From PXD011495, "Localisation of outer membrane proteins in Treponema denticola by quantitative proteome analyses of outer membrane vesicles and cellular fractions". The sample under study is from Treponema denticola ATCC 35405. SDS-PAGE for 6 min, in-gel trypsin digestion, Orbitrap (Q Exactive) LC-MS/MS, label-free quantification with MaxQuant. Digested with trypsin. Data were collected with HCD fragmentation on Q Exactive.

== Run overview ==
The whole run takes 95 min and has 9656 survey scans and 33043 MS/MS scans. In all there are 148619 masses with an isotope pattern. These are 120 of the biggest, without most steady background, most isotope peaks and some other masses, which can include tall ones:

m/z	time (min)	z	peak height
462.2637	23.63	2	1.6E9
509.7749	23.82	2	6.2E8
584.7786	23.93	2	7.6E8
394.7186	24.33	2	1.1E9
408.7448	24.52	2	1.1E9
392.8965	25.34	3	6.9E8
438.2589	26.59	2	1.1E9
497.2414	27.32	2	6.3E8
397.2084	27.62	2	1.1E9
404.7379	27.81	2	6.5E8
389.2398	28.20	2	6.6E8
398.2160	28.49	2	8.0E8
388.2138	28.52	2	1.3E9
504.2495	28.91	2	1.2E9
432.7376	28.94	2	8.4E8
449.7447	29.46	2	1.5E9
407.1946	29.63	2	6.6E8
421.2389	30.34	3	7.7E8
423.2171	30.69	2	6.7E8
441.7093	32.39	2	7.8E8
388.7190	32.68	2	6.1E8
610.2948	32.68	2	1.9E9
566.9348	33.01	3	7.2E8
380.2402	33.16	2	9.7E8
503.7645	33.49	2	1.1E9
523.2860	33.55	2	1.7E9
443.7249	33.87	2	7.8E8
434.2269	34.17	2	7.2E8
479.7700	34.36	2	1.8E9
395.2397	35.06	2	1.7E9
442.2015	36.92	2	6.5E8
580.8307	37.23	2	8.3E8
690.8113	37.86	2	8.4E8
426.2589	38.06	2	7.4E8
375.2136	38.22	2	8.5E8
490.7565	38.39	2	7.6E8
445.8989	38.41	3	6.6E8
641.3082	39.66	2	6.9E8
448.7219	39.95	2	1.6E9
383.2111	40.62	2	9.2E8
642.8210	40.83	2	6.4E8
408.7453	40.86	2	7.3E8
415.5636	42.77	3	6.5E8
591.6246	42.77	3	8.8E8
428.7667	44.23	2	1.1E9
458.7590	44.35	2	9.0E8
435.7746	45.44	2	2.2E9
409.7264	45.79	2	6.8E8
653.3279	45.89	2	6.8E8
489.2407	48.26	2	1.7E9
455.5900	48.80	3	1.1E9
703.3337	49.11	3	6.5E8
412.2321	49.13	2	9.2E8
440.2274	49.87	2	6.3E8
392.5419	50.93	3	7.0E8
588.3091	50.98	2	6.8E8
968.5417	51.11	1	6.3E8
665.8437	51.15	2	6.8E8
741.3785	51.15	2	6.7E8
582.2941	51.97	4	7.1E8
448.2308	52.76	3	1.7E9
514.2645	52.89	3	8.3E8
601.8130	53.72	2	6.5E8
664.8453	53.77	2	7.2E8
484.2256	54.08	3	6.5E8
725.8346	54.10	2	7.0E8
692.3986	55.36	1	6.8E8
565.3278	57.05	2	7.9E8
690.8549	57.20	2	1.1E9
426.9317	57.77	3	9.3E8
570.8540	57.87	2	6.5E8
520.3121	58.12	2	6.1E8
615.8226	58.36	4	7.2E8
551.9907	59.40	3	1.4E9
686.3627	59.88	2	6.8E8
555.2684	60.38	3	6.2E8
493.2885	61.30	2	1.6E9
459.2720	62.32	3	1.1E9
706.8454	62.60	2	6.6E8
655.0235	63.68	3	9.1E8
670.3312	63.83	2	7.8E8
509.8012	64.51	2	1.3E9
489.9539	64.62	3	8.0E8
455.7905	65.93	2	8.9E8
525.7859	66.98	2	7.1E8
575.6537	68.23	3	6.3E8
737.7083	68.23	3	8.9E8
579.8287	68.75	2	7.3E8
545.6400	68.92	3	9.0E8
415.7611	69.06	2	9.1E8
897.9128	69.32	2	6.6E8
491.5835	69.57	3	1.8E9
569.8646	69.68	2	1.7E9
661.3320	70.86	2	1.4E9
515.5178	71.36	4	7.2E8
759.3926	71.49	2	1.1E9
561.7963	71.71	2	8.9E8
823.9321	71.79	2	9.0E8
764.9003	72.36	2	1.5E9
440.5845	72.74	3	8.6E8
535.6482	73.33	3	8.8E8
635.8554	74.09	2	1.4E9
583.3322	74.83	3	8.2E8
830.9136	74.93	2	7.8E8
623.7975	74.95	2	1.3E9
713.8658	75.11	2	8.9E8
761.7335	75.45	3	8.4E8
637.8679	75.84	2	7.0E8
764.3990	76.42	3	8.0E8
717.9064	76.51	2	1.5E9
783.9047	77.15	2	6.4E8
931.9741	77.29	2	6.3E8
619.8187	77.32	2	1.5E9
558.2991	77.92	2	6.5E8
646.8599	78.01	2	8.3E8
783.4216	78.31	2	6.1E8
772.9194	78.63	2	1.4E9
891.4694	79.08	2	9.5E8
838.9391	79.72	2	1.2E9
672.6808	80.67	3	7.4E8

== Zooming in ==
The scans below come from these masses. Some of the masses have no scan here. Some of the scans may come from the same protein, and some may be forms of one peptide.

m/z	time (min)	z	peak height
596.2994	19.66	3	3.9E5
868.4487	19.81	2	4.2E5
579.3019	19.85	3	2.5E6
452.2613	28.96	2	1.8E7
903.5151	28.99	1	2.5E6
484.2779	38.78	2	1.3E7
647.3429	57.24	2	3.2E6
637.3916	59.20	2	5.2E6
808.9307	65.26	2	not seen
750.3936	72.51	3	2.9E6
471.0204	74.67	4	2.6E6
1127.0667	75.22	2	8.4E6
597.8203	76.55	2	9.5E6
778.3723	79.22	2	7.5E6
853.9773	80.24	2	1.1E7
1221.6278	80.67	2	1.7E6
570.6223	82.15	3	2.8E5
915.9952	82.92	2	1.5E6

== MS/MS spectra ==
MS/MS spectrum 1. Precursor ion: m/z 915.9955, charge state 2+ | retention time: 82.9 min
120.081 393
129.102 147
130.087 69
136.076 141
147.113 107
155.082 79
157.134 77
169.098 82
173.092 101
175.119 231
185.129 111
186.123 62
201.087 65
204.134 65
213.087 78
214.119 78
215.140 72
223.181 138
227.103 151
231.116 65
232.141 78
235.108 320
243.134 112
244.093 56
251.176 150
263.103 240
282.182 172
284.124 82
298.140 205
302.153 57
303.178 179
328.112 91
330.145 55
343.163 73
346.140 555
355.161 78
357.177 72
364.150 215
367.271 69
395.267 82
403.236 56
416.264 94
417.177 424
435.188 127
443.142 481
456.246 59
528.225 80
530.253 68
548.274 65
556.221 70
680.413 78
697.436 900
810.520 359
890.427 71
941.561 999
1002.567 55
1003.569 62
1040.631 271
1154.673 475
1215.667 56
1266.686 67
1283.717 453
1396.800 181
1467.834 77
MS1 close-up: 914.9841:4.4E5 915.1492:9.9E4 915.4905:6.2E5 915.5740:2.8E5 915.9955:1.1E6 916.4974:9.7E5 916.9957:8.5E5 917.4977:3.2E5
Peaks accounted for: 175.12 y(1)+ +R, 232.14 y(2)+ +G, 303.18 y(3)+ +A, 416.26 y(4)+ +I, 697.44 y(7)+ +PAL, 810.52 y(8)+ +L, 941.56 y(9)+ +M, 1040.63 y(10)+ +V, 1154.67 y(11)+ +N, 1283.72 y(12)+ +E, 1396.80 y(13)+ +L, 1467.83 y(14)+ +A, 263.10 b(2)+ +DF, 364.15 b(3)+ +T, 435.19 b(4)+ +A, 548.27 b(5)+ +L, 890.43 b(8)+ +ENV, 680.41 y(7)-NH3+, 1266.69 y(12)-NH3+, 346.14 b(3)-H2O+, 417.18 b(4)-H2O+, 235.11 a(2)+, 155.08 int. TA-H2O, 157.13 int. AL-CO, 169.10 int. PA, 173.09 int. TA, 185.13 int. AL, 186.12 int. NV-CO, 214.12 int. NV, 215.14 int. LE-CO, 231.12 int. VM, 243.13 int. LE, 244.09 int. EN, 282.18 int. LPA, 343.16 int. ENV, 357.18 int. LEN, 395.27 int. LPAL, 456.25 int. LENV, 120.08 immonium F
Ranked matches:
1. DFTALENVMLPALIAGR - 99%
Source protein: Lipoprotein-releasing system ATP-binding protein LolD (lolD, Q73L25)

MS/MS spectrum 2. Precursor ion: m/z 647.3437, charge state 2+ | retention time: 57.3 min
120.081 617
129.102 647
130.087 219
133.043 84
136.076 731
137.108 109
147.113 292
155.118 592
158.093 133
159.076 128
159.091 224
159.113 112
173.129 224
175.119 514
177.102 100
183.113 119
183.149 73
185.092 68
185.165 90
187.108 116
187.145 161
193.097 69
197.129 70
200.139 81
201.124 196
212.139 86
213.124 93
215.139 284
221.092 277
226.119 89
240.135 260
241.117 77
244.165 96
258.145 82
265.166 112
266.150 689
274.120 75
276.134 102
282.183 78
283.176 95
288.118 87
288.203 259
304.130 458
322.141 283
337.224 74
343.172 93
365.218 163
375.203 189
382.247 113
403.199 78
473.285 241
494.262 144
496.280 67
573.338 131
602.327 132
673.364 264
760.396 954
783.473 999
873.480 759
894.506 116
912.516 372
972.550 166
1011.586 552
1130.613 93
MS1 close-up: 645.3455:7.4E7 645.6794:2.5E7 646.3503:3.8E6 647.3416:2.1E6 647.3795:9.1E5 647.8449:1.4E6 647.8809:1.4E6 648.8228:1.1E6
Peaks accounted for: 175.12 y(1)+ +R, 473.29 y(4)+ +LNA, 602.33 y(5)+ +E, 673.36 y(6)+ +A, 760.40 y(7)+ +S, 873.48 y(8)+ +L, 972.55 y(9)+ +V, 1130.61 y(11)+ +GT, 221.09 b(2)+ +YG, 322.14 b(3)+ +T, 158.09 y(1)-NH3+, 343.17 y(3)-NH3+, 304.13 b(3)-H2O+, 403.20 b(4)-H2O+, 193.10 a(2)+, 240.14 int. GTV-H2O, 258.15 int. GTV, 288.12 int. SAE, 136.08 immonium Y
Ranked matches:
1. YGTVLSAELNAR - 99%
Source protein: Peptidase C45 hydrolase domain-containing protein (TDE_0499, Q73QE4)

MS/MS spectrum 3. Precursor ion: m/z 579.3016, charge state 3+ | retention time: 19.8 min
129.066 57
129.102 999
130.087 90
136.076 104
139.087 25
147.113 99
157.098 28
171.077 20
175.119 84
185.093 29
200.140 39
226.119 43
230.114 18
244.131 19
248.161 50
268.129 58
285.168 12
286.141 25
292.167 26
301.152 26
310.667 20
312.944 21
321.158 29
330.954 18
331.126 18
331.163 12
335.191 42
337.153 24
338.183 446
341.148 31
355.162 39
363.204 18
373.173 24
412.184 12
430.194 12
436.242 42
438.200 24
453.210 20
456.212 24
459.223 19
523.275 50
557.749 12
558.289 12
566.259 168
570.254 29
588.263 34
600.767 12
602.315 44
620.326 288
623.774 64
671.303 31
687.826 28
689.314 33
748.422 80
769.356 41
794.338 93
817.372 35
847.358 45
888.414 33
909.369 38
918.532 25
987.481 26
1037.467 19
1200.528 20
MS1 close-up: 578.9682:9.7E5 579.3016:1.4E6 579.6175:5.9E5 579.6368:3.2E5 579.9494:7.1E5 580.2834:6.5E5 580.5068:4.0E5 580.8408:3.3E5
Peaks accounted for: 147.11 y(1)+ +K, 248.16 y(2)+ +T, 335.19 y(3)+ +S, 436.24 y(4)+ +T, 523.28 y(5)+ +S, 620.33 y(6)+ +P, 310.67 y(6)++, 748.42 y(7)+ +K, 918.53 y(9)+ +AV, 129.07 b(2)+ +AG, 331.13 b(4)+ +SD, 459.22 b(5)+ +K, 230.11 b(5)++, 588.26 b(6)+ +E, 689.31 b(7)+ +T, 817.37 b(8)+ +Q, 888.41 b(9)+ +A, 987.48 b(10)+ +V, 558.29 b(11)++ +K, 129.10 y(1)-H2O+, 130.09 y(1)-NH3+, 602.32 y(6)-H2O+, 570.25 b(6)-H2O+, 671.30 b(7)-H2O+, 268.13 int. PST-H2O, 286.14 int. PST, 301.15 int. TQA, 331.16 int. SDK, 355.16 int. DKE-H2O, 373.17 int. DKE, 430.19 int. ETQA
Ranked matches:
1. AGSDKETQAVKPSTSTK at M+1 - 99%
Source protein: LysM domain/M23/M37 peptidase domain protein (TDE_1297, Q73N59)

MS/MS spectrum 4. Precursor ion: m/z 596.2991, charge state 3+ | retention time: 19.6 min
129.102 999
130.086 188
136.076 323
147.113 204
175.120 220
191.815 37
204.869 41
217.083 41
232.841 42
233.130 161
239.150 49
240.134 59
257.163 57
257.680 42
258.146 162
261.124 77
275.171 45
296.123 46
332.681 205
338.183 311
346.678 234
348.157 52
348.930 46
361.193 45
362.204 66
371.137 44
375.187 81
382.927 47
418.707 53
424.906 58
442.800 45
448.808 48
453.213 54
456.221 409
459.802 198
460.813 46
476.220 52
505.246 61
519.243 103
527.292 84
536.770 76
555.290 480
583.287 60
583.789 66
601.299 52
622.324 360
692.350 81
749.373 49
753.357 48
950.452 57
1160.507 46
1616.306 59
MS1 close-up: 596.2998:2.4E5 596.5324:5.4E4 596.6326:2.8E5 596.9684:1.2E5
Peaks accounted for: no ion series assigned
Ranked matches: unassigned

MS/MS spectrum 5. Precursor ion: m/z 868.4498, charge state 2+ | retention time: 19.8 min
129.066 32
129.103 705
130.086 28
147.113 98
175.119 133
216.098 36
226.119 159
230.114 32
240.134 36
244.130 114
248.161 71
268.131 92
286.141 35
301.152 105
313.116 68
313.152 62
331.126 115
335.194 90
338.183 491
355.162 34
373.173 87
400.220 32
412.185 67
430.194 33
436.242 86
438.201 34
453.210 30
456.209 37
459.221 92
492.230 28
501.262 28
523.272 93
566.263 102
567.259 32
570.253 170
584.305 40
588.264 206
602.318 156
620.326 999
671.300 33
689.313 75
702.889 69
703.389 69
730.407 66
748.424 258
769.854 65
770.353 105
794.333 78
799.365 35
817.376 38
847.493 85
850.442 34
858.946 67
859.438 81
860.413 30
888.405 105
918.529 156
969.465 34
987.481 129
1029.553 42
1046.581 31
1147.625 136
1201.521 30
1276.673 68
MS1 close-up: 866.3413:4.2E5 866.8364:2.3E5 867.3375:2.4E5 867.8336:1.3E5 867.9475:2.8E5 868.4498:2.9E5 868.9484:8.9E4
Peaks accounted for: 147.11 y(1)+ +K, 248.16 y(2)+ +T, 335.19 y(3)+ +S, 436.24 y(4)+ +T, 523.27 y(5)+ +S, 620.33 y(6)+ +P, 748.42 y(7)+ +K, 847.49 y(8)+ +V, 918.53 y(9)+ +A, 1046.58 y(10)+ +Q, 1147.63 y(11)+ +T, 1276.67 y(12)+ +E, 702.89 y(13)++ +K, 129.07 b(2)+ +AG, 216.10 b(3)+ +S, 331.13 b(4)+ +D, 459.22 b(5)+ +K, 588.26 b(6)+ +E, 689.31 b(7)+ +T, 817.38 b(8)+ +Q, 888.41 b(9)+ +A, 987.48 b(10)+ +V, 129.10 y(1)-H2O+, 130.09 y(1)-NH3+, 602.32 y(6)-H2O+, 730.41 y(7)-H2O+, 1029.55 y(10)-NH3+, 313.12 b(4)-H2O+, 570.25 b(6)-H2O+, 671.30 b(7)-H2O+, 799.37 b(8)-H2O+, 969.47 b(10)-H2O+, 860.41 a(9)+, 858.95 precursor-H2O++, 859.44 precursor-NH3++, 230.11 int. TQ, 244.13 int. DK, 268.13 int. PST-H2O, 286.14 int. PST, 301.15 int. TQA, 355.16 int. DKE-H2O, 373.17 int. DKE, 400.22 int. TQAV, 430.19 int. ETQA, 703.39 y(13)++ isotope
Ranked matches:
1. AGSDKETQAVKPSTSTK at M+1 - 99%
Source protein: LysM domain/M23/M37 peptidase domain protein (TDE_1297, Q73N59)

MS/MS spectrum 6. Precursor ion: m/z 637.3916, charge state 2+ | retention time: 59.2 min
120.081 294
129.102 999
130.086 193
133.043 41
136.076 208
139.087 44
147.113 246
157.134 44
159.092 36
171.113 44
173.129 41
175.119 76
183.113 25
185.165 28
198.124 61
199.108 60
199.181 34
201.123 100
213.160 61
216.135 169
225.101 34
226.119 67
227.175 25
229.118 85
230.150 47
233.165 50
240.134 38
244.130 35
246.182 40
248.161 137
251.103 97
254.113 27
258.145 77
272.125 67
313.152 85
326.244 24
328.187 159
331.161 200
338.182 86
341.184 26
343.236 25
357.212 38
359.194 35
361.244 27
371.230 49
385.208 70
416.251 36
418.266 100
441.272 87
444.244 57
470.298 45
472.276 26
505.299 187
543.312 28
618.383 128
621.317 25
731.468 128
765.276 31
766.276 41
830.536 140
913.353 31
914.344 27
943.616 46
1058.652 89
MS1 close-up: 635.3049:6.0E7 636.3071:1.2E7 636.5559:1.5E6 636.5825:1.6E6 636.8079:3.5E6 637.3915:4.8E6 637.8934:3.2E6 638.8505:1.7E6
Peaks accounted for: 147.11 y(1)+ +K, 248.16 y(2)+ +T, 361.24 y(3)+ +L, 418.27 y(4)+ +G, 505.30 y(5)+ +S, 618.38 y(6)+ +I, 731.47 y(7)+ +L, 830.54 y(8)+ +V, 943.62 y(9)+ +I, 1058.65 y(10)+ +D, 216.14 b(2)+ +SK, 331.16 b(3)+ +D, 444.24 b(4)+ +I, 543.31 b(5)+ +V, 129.10 y(1)-H2O+, 130.09 y(1)-NH3+, 230.15 y(2)-H2O+, 343.24 y(3)-H2O+, 198.12 b(2)-H2O+, 199.11 b(2)-NH3+, 313.15 b(3)-H2O+, 416.25 a(4)+, 240.13 int. ISG-H2O, 258.15 int. ISG, 326.24 int. IVL, 328.19 int. DIV, 357.21 int. KDI, 359.19 int. SGLT, 371.23 int. LISG, 441.27 int. DIVL
Ranked matches:
1. SKDIVLISGLTK - 99%
Source protein: Lipoprotein-releasing system ATP-binding protein LolD (lolD, Q73L25)

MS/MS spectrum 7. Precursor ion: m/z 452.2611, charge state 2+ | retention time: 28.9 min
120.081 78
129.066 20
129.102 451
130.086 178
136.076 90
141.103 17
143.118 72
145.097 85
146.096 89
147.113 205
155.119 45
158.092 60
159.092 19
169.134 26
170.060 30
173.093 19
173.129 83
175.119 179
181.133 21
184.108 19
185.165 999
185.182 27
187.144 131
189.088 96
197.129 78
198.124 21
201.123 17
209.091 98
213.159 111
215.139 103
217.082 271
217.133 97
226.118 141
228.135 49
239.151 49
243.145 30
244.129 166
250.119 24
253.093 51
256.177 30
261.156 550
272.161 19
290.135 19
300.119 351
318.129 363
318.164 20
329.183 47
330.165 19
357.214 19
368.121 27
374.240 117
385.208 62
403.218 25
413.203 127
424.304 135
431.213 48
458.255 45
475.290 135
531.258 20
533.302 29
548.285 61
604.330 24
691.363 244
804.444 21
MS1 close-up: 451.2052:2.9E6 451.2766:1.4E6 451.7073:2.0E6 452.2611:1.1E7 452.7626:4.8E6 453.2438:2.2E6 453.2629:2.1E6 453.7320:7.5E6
Peaks accounted for: 147.11 y(1)+ +K, 261.16 y(2)+ +N, 374.24 y(3)+ +I, 475.29 y(4)+ +T, 604.33 y(5)+ +E, 691.36 y(6)+ +S, 804.44 y(7)+ +I, 213.16 b(2)+ +VI, 129.10 y(1)-H2O+, 130.09 y(1)-NH3+, 243.15 y(2)-H2O+, 244.13 y(2)-NH3+, 357.21 y(3)-NH3+, 185.17 a(2)+, 173.13 int. IS-CO, 187.14 int. TI-CO, 189.09 int. SE-CO, 197.13 int. TI-H2O, 201.12 int. IS, 215.14 int. TI, 217.08 int. SE, 228.14 int. IN, 300.12 int. SET-H2O, 318.13 int. SET, 329.18 int. TIN, 330.17 int. ISE, 431.21 int. ISET
Ranked matches:
1. VISETINK - 98%
Source protein: Carboxypeptidase regulatory-like domain-containing protein (TDE_2108, Q73KV9)

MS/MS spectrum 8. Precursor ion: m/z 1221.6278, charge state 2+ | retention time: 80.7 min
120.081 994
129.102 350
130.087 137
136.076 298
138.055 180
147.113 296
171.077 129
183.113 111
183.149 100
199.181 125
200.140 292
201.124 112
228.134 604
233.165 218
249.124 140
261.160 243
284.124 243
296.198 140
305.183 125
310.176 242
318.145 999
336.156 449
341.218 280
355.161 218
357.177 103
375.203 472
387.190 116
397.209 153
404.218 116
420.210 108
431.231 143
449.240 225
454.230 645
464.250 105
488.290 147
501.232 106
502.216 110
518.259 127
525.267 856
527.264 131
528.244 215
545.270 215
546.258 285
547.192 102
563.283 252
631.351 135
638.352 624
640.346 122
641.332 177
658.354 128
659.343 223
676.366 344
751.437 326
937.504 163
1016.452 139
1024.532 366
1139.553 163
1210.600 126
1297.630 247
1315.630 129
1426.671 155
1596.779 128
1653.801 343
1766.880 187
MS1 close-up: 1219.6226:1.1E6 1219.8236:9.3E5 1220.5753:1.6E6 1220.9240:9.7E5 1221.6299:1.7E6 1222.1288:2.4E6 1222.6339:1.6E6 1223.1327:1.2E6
Peaks accounted for: 147.11 y(1)+ +K, 310.18 y(2)+ +Y, 397.21 y(3)+ +S, 454.23 y(4)+ +G, 525.27 y(5)+ +A, 638.35 y(6)+ +I, 751.44 y(7)+ +I, 937.50 y(9)+ +GE, 1024.53 y(10)+ +S, 1139.55 y(11)+ +D, 1210.60 y(12)+ +A, 1297.63 y(13)+ +S, 1426.67 y(14)+ +E, 1596.78 y(16)+ +GL, 1653.80 y(17)+ +G, 1766.88 y(18)+ +L, 336.16 b(3)+ +STF, 449.24 b(4)+ +L, 563.28 b(5)+ +N, 676.37 b(6)+ +I, 129.10 y(1)-H2O+, 130.09 y(1)-NH3+, 171.08 b(2)-H2O+, 318.15 b(3)-H2O+, 431.23 b(4)-H2O+, 545.27 b(5)-H2O+, 546.26 b(5)-NH3+, 658.35 b(6)-H2O+, 659.34 b(6)-NH3+, 200.14 int. LN-CO, 228.13 int. LN, 233.17 int. FL-CO, 249.12 int. TF, 261.16 int. FL, 341.22 int. LNI, 357.18 int. GGLE, 375.20 int. FLN, 387.19 int. GLES, 488.29 int. FLNI, 120.08 immonium F, 136.08 immonium Y
Ranked matches:
1. STFLNILGGLESADSGEIIAGSYK - 99%
Source protein: Lipoprotein-releasing system ATP-binding protein LolD (lolD, Q73L25)

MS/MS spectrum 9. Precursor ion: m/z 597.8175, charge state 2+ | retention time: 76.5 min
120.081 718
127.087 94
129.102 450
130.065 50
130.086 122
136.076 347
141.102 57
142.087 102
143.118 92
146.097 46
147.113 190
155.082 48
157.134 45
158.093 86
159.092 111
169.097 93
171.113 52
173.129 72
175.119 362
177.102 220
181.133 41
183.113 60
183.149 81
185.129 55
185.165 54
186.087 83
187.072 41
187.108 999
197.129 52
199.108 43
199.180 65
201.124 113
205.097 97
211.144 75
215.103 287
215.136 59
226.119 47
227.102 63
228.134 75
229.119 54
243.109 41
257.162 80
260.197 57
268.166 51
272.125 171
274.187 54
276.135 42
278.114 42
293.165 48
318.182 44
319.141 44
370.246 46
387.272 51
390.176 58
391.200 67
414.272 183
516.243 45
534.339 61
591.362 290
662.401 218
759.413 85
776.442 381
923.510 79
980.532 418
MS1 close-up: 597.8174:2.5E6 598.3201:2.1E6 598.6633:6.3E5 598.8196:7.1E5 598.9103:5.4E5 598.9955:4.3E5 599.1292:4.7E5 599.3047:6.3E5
Peaks accounted for: 175.12 y(1)+ +R, 274.19 y(2)+ +V, 387.27 y(3)+ +L, 534.34 y(4)+ +F, 591.36 y(5)+ +G, 662.40 y(6)+ +A, 776.44 y(7)+ +N, 923.51 y(8)+ +F, 980.53 y(9)+ +G, 215.10 b(2)+ +DV, 272.13 b(3)+ +G, 158.09 y(1)-NH3+, 257.16 y(2)-NH3+, 370.25 y(3)-NH3+, 759.41 y(7)-NH3+, 187.11 a(2)+, 177.10 int. GF-CO, 186.09 int. NA, 205.10 int. GF, 243.11 int. NAG, 276.14 int. AGF, 318.18 int. GFL, 319.14 int. GFN, 390.18 int. GFNA, 120.08 immonium F
Ranked matches:
1. DVGFNAGFLVR - 99%
Source protein: Peptidase C45 hydrolase domain-containing protein (TDE_0499, Q73QE4)

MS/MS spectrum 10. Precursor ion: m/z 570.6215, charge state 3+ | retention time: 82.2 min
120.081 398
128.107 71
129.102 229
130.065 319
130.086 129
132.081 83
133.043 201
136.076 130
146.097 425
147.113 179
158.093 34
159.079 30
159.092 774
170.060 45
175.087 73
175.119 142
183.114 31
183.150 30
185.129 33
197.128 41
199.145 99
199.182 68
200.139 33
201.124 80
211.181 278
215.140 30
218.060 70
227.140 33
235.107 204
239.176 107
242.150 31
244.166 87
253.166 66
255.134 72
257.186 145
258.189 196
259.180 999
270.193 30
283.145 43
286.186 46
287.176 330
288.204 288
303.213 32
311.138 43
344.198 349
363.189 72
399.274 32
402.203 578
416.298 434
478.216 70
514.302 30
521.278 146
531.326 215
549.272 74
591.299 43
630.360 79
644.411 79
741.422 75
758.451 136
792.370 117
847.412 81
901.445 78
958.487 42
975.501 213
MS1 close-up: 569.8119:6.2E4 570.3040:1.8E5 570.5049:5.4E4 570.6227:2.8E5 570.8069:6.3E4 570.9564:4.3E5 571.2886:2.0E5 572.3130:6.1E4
Peaks accounted for: 147.11 y(1)+ +K, 303.21 y(2)+ +R, 416.30 y(3)+ +L, 531.33 y(4)+ +D, 644.41 y(5)+ +I, 758.45 y(6)+ +N, 975.50 y(8)+ +GC(cam), 287.18 b(2)+ +(+26)-FL, 402.20 b(3)+ +D, 549.27 b(4)+ +F, 792.37 b(6)+ +WG, 129.10 y(1)-H2O+, 130.09 y(1)-NH3+, 286.19 y(2)-NH3+, 399.27 y(3)-NH3+, 200.14 y(3)-NH3++, 514.30 y(4)-NH3+, 741.42 y(6)-NH3+, 958.49 y(8)-NH3+, 146.10 a(1)+, 259.18 a(2)+, 521.28 a(4)+, 218.06 int. GC(cam), 270.19 int. LR, 120.08 immonium F, 133.04 immonium C(cam), 159.09 immonium W
Ranked matches:
1. (+26)-FLDFWGC(cam)NIDLRK - 90%
Source protein: Carboxypeptidase regulatory-like domain-containing protein (TDE_2108, Q73KV9)

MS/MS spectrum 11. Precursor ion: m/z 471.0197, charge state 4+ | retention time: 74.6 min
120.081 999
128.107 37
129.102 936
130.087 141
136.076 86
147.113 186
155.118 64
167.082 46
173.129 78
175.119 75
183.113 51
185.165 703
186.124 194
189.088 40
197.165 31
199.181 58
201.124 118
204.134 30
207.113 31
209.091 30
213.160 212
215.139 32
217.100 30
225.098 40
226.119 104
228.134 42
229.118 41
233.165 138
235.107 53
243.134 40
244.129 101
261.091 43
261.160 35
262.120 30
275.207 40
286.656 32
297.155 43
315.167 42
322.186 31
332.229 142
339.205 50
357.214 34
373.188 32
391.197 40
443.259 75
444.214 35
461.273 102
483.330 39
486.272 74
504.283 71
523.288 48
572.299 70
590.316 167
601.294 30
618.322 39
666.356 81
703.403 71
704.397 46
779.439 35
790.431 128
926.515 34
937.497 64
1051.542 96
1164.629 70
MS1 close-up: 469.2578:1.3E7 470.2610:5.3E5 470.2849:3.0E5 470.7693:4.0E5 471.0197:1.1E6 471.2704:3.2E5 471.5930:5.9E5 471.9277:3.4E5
Peaks accounted for: 147.11 y(1)+ +K, 275.21 y(2)+ +K, 332.23 y(3)+ +G, 461.27 y(4)+ +E, 590.32 y(5)+ +E, 703.40 y(6)+ +I, 790.43 y(7)+ +S, 937.50 y(8)+ +F, 1051.54 y(9)+ +N, 1164.63 y(10)+ +L, 213.16 b(2)+ +LV, 129.10 y(1)-H2O+, 130.09 y(1)-NH3+, 443.26 y(4)-H2O+, 572.30 y(5)-H2O+, 286.66 y(5)-H2O++, 185.17 a(2)+, 173.13 int. SI-CO, 183.11 int. SI-H2O, 186.12 int. GK, 201.12 int. SI, 207.11 int. FS-CO, 215.14 int. IE-CO, 228.13 int. LN, 233.17 int. IF-CO, 235.11 int. FS, 243.13 int. IE, 244.13 int. DK, 261.16 int. IF, 262.12 int. NF, 297.16 int. EGK-H2O, 315.17 int. EGK, 357.21 int. DKL, 391.20 int. FDK, 504.28 int. IFDK, 120.08 immonium F
Ranked matches:
1. LVIFDKLNFSIEEGKK at M+1 - 99%
Source protein: Lipoprotein-releasing system ATP-binding protein LolD (lolD, Q73L25)

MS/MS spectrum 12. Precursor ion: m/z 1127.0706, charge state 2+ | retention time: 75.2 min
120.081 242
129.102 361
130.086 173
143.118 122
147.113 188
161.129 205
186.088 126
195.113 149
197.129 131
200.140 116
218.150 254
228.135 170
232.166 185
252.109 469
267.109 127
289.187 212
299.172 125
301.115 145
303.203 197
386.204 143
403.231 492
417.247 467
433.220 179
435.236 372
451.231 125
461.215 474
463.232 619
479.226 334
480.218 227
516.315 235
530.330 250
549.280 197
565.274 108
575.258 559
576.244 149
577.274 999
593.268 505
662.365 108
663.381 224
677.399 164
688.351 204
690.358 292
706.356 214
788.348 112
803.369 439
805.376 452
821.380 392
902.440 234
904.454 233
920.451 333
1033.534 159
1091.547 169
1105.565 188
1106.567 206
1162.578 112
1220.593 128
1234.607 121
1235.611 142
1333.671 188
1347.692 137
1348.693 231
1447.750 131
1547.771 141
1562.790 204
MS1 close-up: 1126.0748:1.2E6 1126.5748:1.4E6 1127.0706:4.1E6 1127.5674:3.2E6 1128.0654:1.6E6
Peaks accounted for: no ion series assigned
Ranked matches: unidentified

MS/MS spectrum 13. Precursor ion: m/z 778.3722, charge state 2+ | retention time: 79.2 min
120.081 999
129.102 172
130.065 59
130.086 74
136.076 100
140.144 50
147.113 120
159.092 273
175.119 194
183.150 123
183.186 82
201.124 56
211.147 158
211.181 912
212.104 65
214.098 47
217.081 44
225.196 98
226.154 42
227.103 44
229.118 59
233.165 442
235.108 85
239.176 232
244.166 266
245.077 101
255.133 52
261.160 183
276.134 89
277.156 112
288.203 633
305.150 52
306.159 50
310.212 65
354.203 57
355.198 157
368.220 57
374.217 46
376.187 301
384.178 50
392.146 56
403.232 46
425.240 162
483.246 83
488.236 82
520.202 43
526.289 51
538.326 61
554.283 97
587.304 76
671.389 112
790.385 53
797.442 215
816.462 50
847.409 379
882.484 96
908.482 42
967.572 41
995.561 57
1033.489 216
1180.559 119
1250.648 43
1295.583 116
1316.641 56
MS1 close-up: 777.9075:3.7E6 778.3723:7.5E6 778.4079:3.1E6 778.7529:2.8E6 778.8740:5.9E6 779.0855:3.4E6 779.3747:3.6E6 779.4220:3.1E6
Peaks accounted for: 175.12 y(1)+ +R, 288.20 y(2)+ +L, 403.23 y(3)+ +D, 790.39 y(6)+ +C(cam)NI, 847.41 y(7)+ +G, 1033.49 y(8)+ +W, 1180.56 y(9)+ +F, 1295.58 y(10)+ +D, 261.16 b(2)+ +FL, 376.19 b(3)+ +D, 233.17 a(2)+, 201.12 int. LD-CO, 229.12 int. LD, 120.08 immonium F, 159.09 immonium W
Ranked matches:
1. FLDFWGC(cam)NIDLR - 99%
Source protein: Carboxypeptidase regulatory-like domain-containing protein (TDE_2108, Q73KV9)

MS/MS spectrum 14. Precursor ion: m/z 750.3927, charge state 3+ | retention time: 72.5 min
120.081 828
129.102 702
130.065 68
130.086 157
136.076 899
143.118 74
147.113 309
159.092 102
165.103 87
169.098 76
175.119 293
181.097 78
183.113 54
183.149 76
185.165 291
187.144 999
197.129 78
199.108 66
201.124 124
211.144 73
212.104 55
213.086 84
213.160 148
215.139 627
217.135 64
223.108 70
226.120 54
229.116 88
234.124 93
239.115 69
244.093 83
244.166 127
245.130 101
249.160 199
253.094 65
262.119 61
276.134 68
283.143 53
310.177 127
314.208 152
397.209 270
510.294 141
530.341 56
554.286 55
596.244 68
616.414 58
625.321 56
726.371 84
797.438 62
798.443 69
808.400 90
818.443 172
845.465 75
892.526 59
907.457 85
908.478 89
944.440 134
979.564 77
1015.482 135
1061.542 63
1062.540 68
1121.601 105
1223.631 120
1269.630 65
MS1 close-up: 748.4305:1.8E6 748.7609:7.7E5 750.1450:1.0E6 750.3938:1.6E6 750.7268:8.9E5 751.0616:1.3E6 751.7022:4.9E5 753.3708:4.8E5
Peaks accounted for: 147.11 y(1)+ +K, 310.18 y(2)+ +Y, 397.21 y(3)+ +S, 199.11 y(3)++, 510.29 y(4)+ +I, 625.32 y(5)+ +D, 726.37 y(6)+ +T, 944.44 y(8)+ +SM, 1015.48 y(9)+ +A, 215.14 b(2)+ +TL, 314.21 b(3)+ +V, 1121.60 b(10)+, 129.10 y(1)-H2O+, 130.09 y(1)-NH3+, 197.13 b(2)-H2O+, 187.14 a(2)+, 183.11 int. VT-H2O, 185.17 int. LV-CO, 201.12 int. VT, 213.16 int. LV, 239.12 int. TH, 244.09 int. DQ, 253.09 int. HD, 136.08 immonium Y
Ranked matches:
1. TLVLVTHDQNIASMTDISYK - 90%
Source protein: Lipoprotein-releasing system ATP-binding protein LolD (lolD, Q73L25)

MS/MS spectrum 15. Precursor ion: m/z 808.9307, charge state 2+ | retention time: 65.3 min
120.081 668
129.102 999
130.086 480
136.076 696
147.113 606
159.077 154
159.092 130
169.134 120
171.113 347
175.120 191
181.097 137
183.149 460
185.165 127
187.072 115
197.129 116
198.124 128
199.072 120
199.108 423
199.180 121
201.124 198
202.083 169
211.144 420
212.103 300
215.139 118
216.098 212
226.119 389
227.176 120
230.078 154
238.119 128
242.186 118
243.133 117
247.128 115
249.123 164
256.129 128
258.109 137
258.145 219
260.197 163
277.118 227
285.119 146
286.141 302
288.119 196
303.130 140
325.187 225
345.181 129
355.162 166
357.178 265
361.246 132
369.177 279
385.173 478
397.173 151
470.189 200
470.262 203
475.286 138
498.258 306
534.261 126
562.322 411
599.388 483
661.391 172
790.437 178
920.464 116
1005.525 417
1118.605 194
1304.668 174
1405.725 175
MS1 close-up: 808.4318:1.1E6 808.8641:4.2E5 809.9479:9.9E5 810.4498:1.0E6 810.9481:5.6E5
Peaks accounted for: no ion series assigned
Ranked matches: unidentified
Several fragments fit a peptide of similar m/z: LPTGELSQEVSNTIK/2 at m/z 808.43, with 147.11 y(1)+, 211.14 b(2)+, 260.20 y(2)+, 361.25 y(3)+, 475.29 y(4)+, 498.26 b(5)+, 562.32 y(5)+, 661.39 y(6)+, 1005.53 y(9)+, 1118.61 y(10)+, 1304.67 y(12)+, 1405.73 y(13)+

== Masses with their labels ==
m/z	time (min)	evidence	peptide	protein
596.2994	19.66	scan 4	not assigned	-
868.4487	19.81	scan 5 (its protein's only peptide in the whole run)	AGSDKETQAVKPSTSTK at M+1	LysM domain/M23/M37 peptidase domain protein (Q73N59) (rests on one peptide)
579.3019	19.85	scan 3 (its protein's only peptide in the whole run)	AGSDKETQAVKPSTSTK at M+1	LysM domain/M23/M37 peptidase domain protein (Q73N59) (rests on one peptide)
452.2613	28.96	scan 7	VISETINK	Carboxypeptidase regulatory-like domain-containing protein (Q73KV9)
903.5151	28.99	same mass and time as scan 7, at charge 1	VISETINK	Carboxypeptidase regulatory-like domain-containing protein (Q73KV9)
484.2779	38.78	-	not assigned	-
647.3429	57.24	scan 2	YGTVLSAELNAR	Peptidase C45 hydrolase domain-containing protein (Q73QE4)
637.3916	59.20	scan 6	SKDIVLISGLTK	lolD
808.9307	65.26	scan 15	not assigned	-
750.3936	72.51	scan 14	TLVLVTHDQNIASMTDISYK	lolD
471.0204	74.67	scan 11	LVIFDKLNFSIEEGKK at M+1	lolD
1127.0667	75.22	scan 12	not assigned	-
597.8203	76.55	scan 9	DVGFNAGFLVR	Peptidase C45 hydrolase domain-containing protein (Q73QE4)
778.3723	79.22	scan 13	FLDFWGC(cam)NIDLR	Carboxypeptidase regulatory-like domain-containing protein (Q73KV9)
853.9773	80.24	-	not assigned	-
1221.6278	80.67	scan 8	STFLNILGGLESADSGEIIAGSYK	lolD
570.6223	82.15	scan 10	(+26)-FLDFWGC(cam)NIDLRK	Carboxypeptidase regulatory-like domain-containing protein (Q73KV9)
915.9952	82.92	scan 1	DFTALENVMLPALIAGR	lolD

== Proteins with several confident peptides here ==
- Scans 1, 6, 8, 11 and 14: 5 peptides of Lipoprotein-releasing system ATP-binding protein LolD (lolD, Q73L25). These scans cover residues 2-13, 22-37, 49-72, 101-117 and 198-217 of its 226 residues.
- Scans 2 and 9: 2 peptides of Peptidase C45 hydrolase domain-containing protein (TDE_0499, Q73QE4). These scans cover residues 162-172 and 205-216 of its 326 residues.
- Scans 7, 10 and 13: 3 peptides of Carboxypeptidase regulatory-like domain-containing protein (TDE_2108, Q73KV9). These scans cover residues 64-76 and 148-155 of its 197 residues.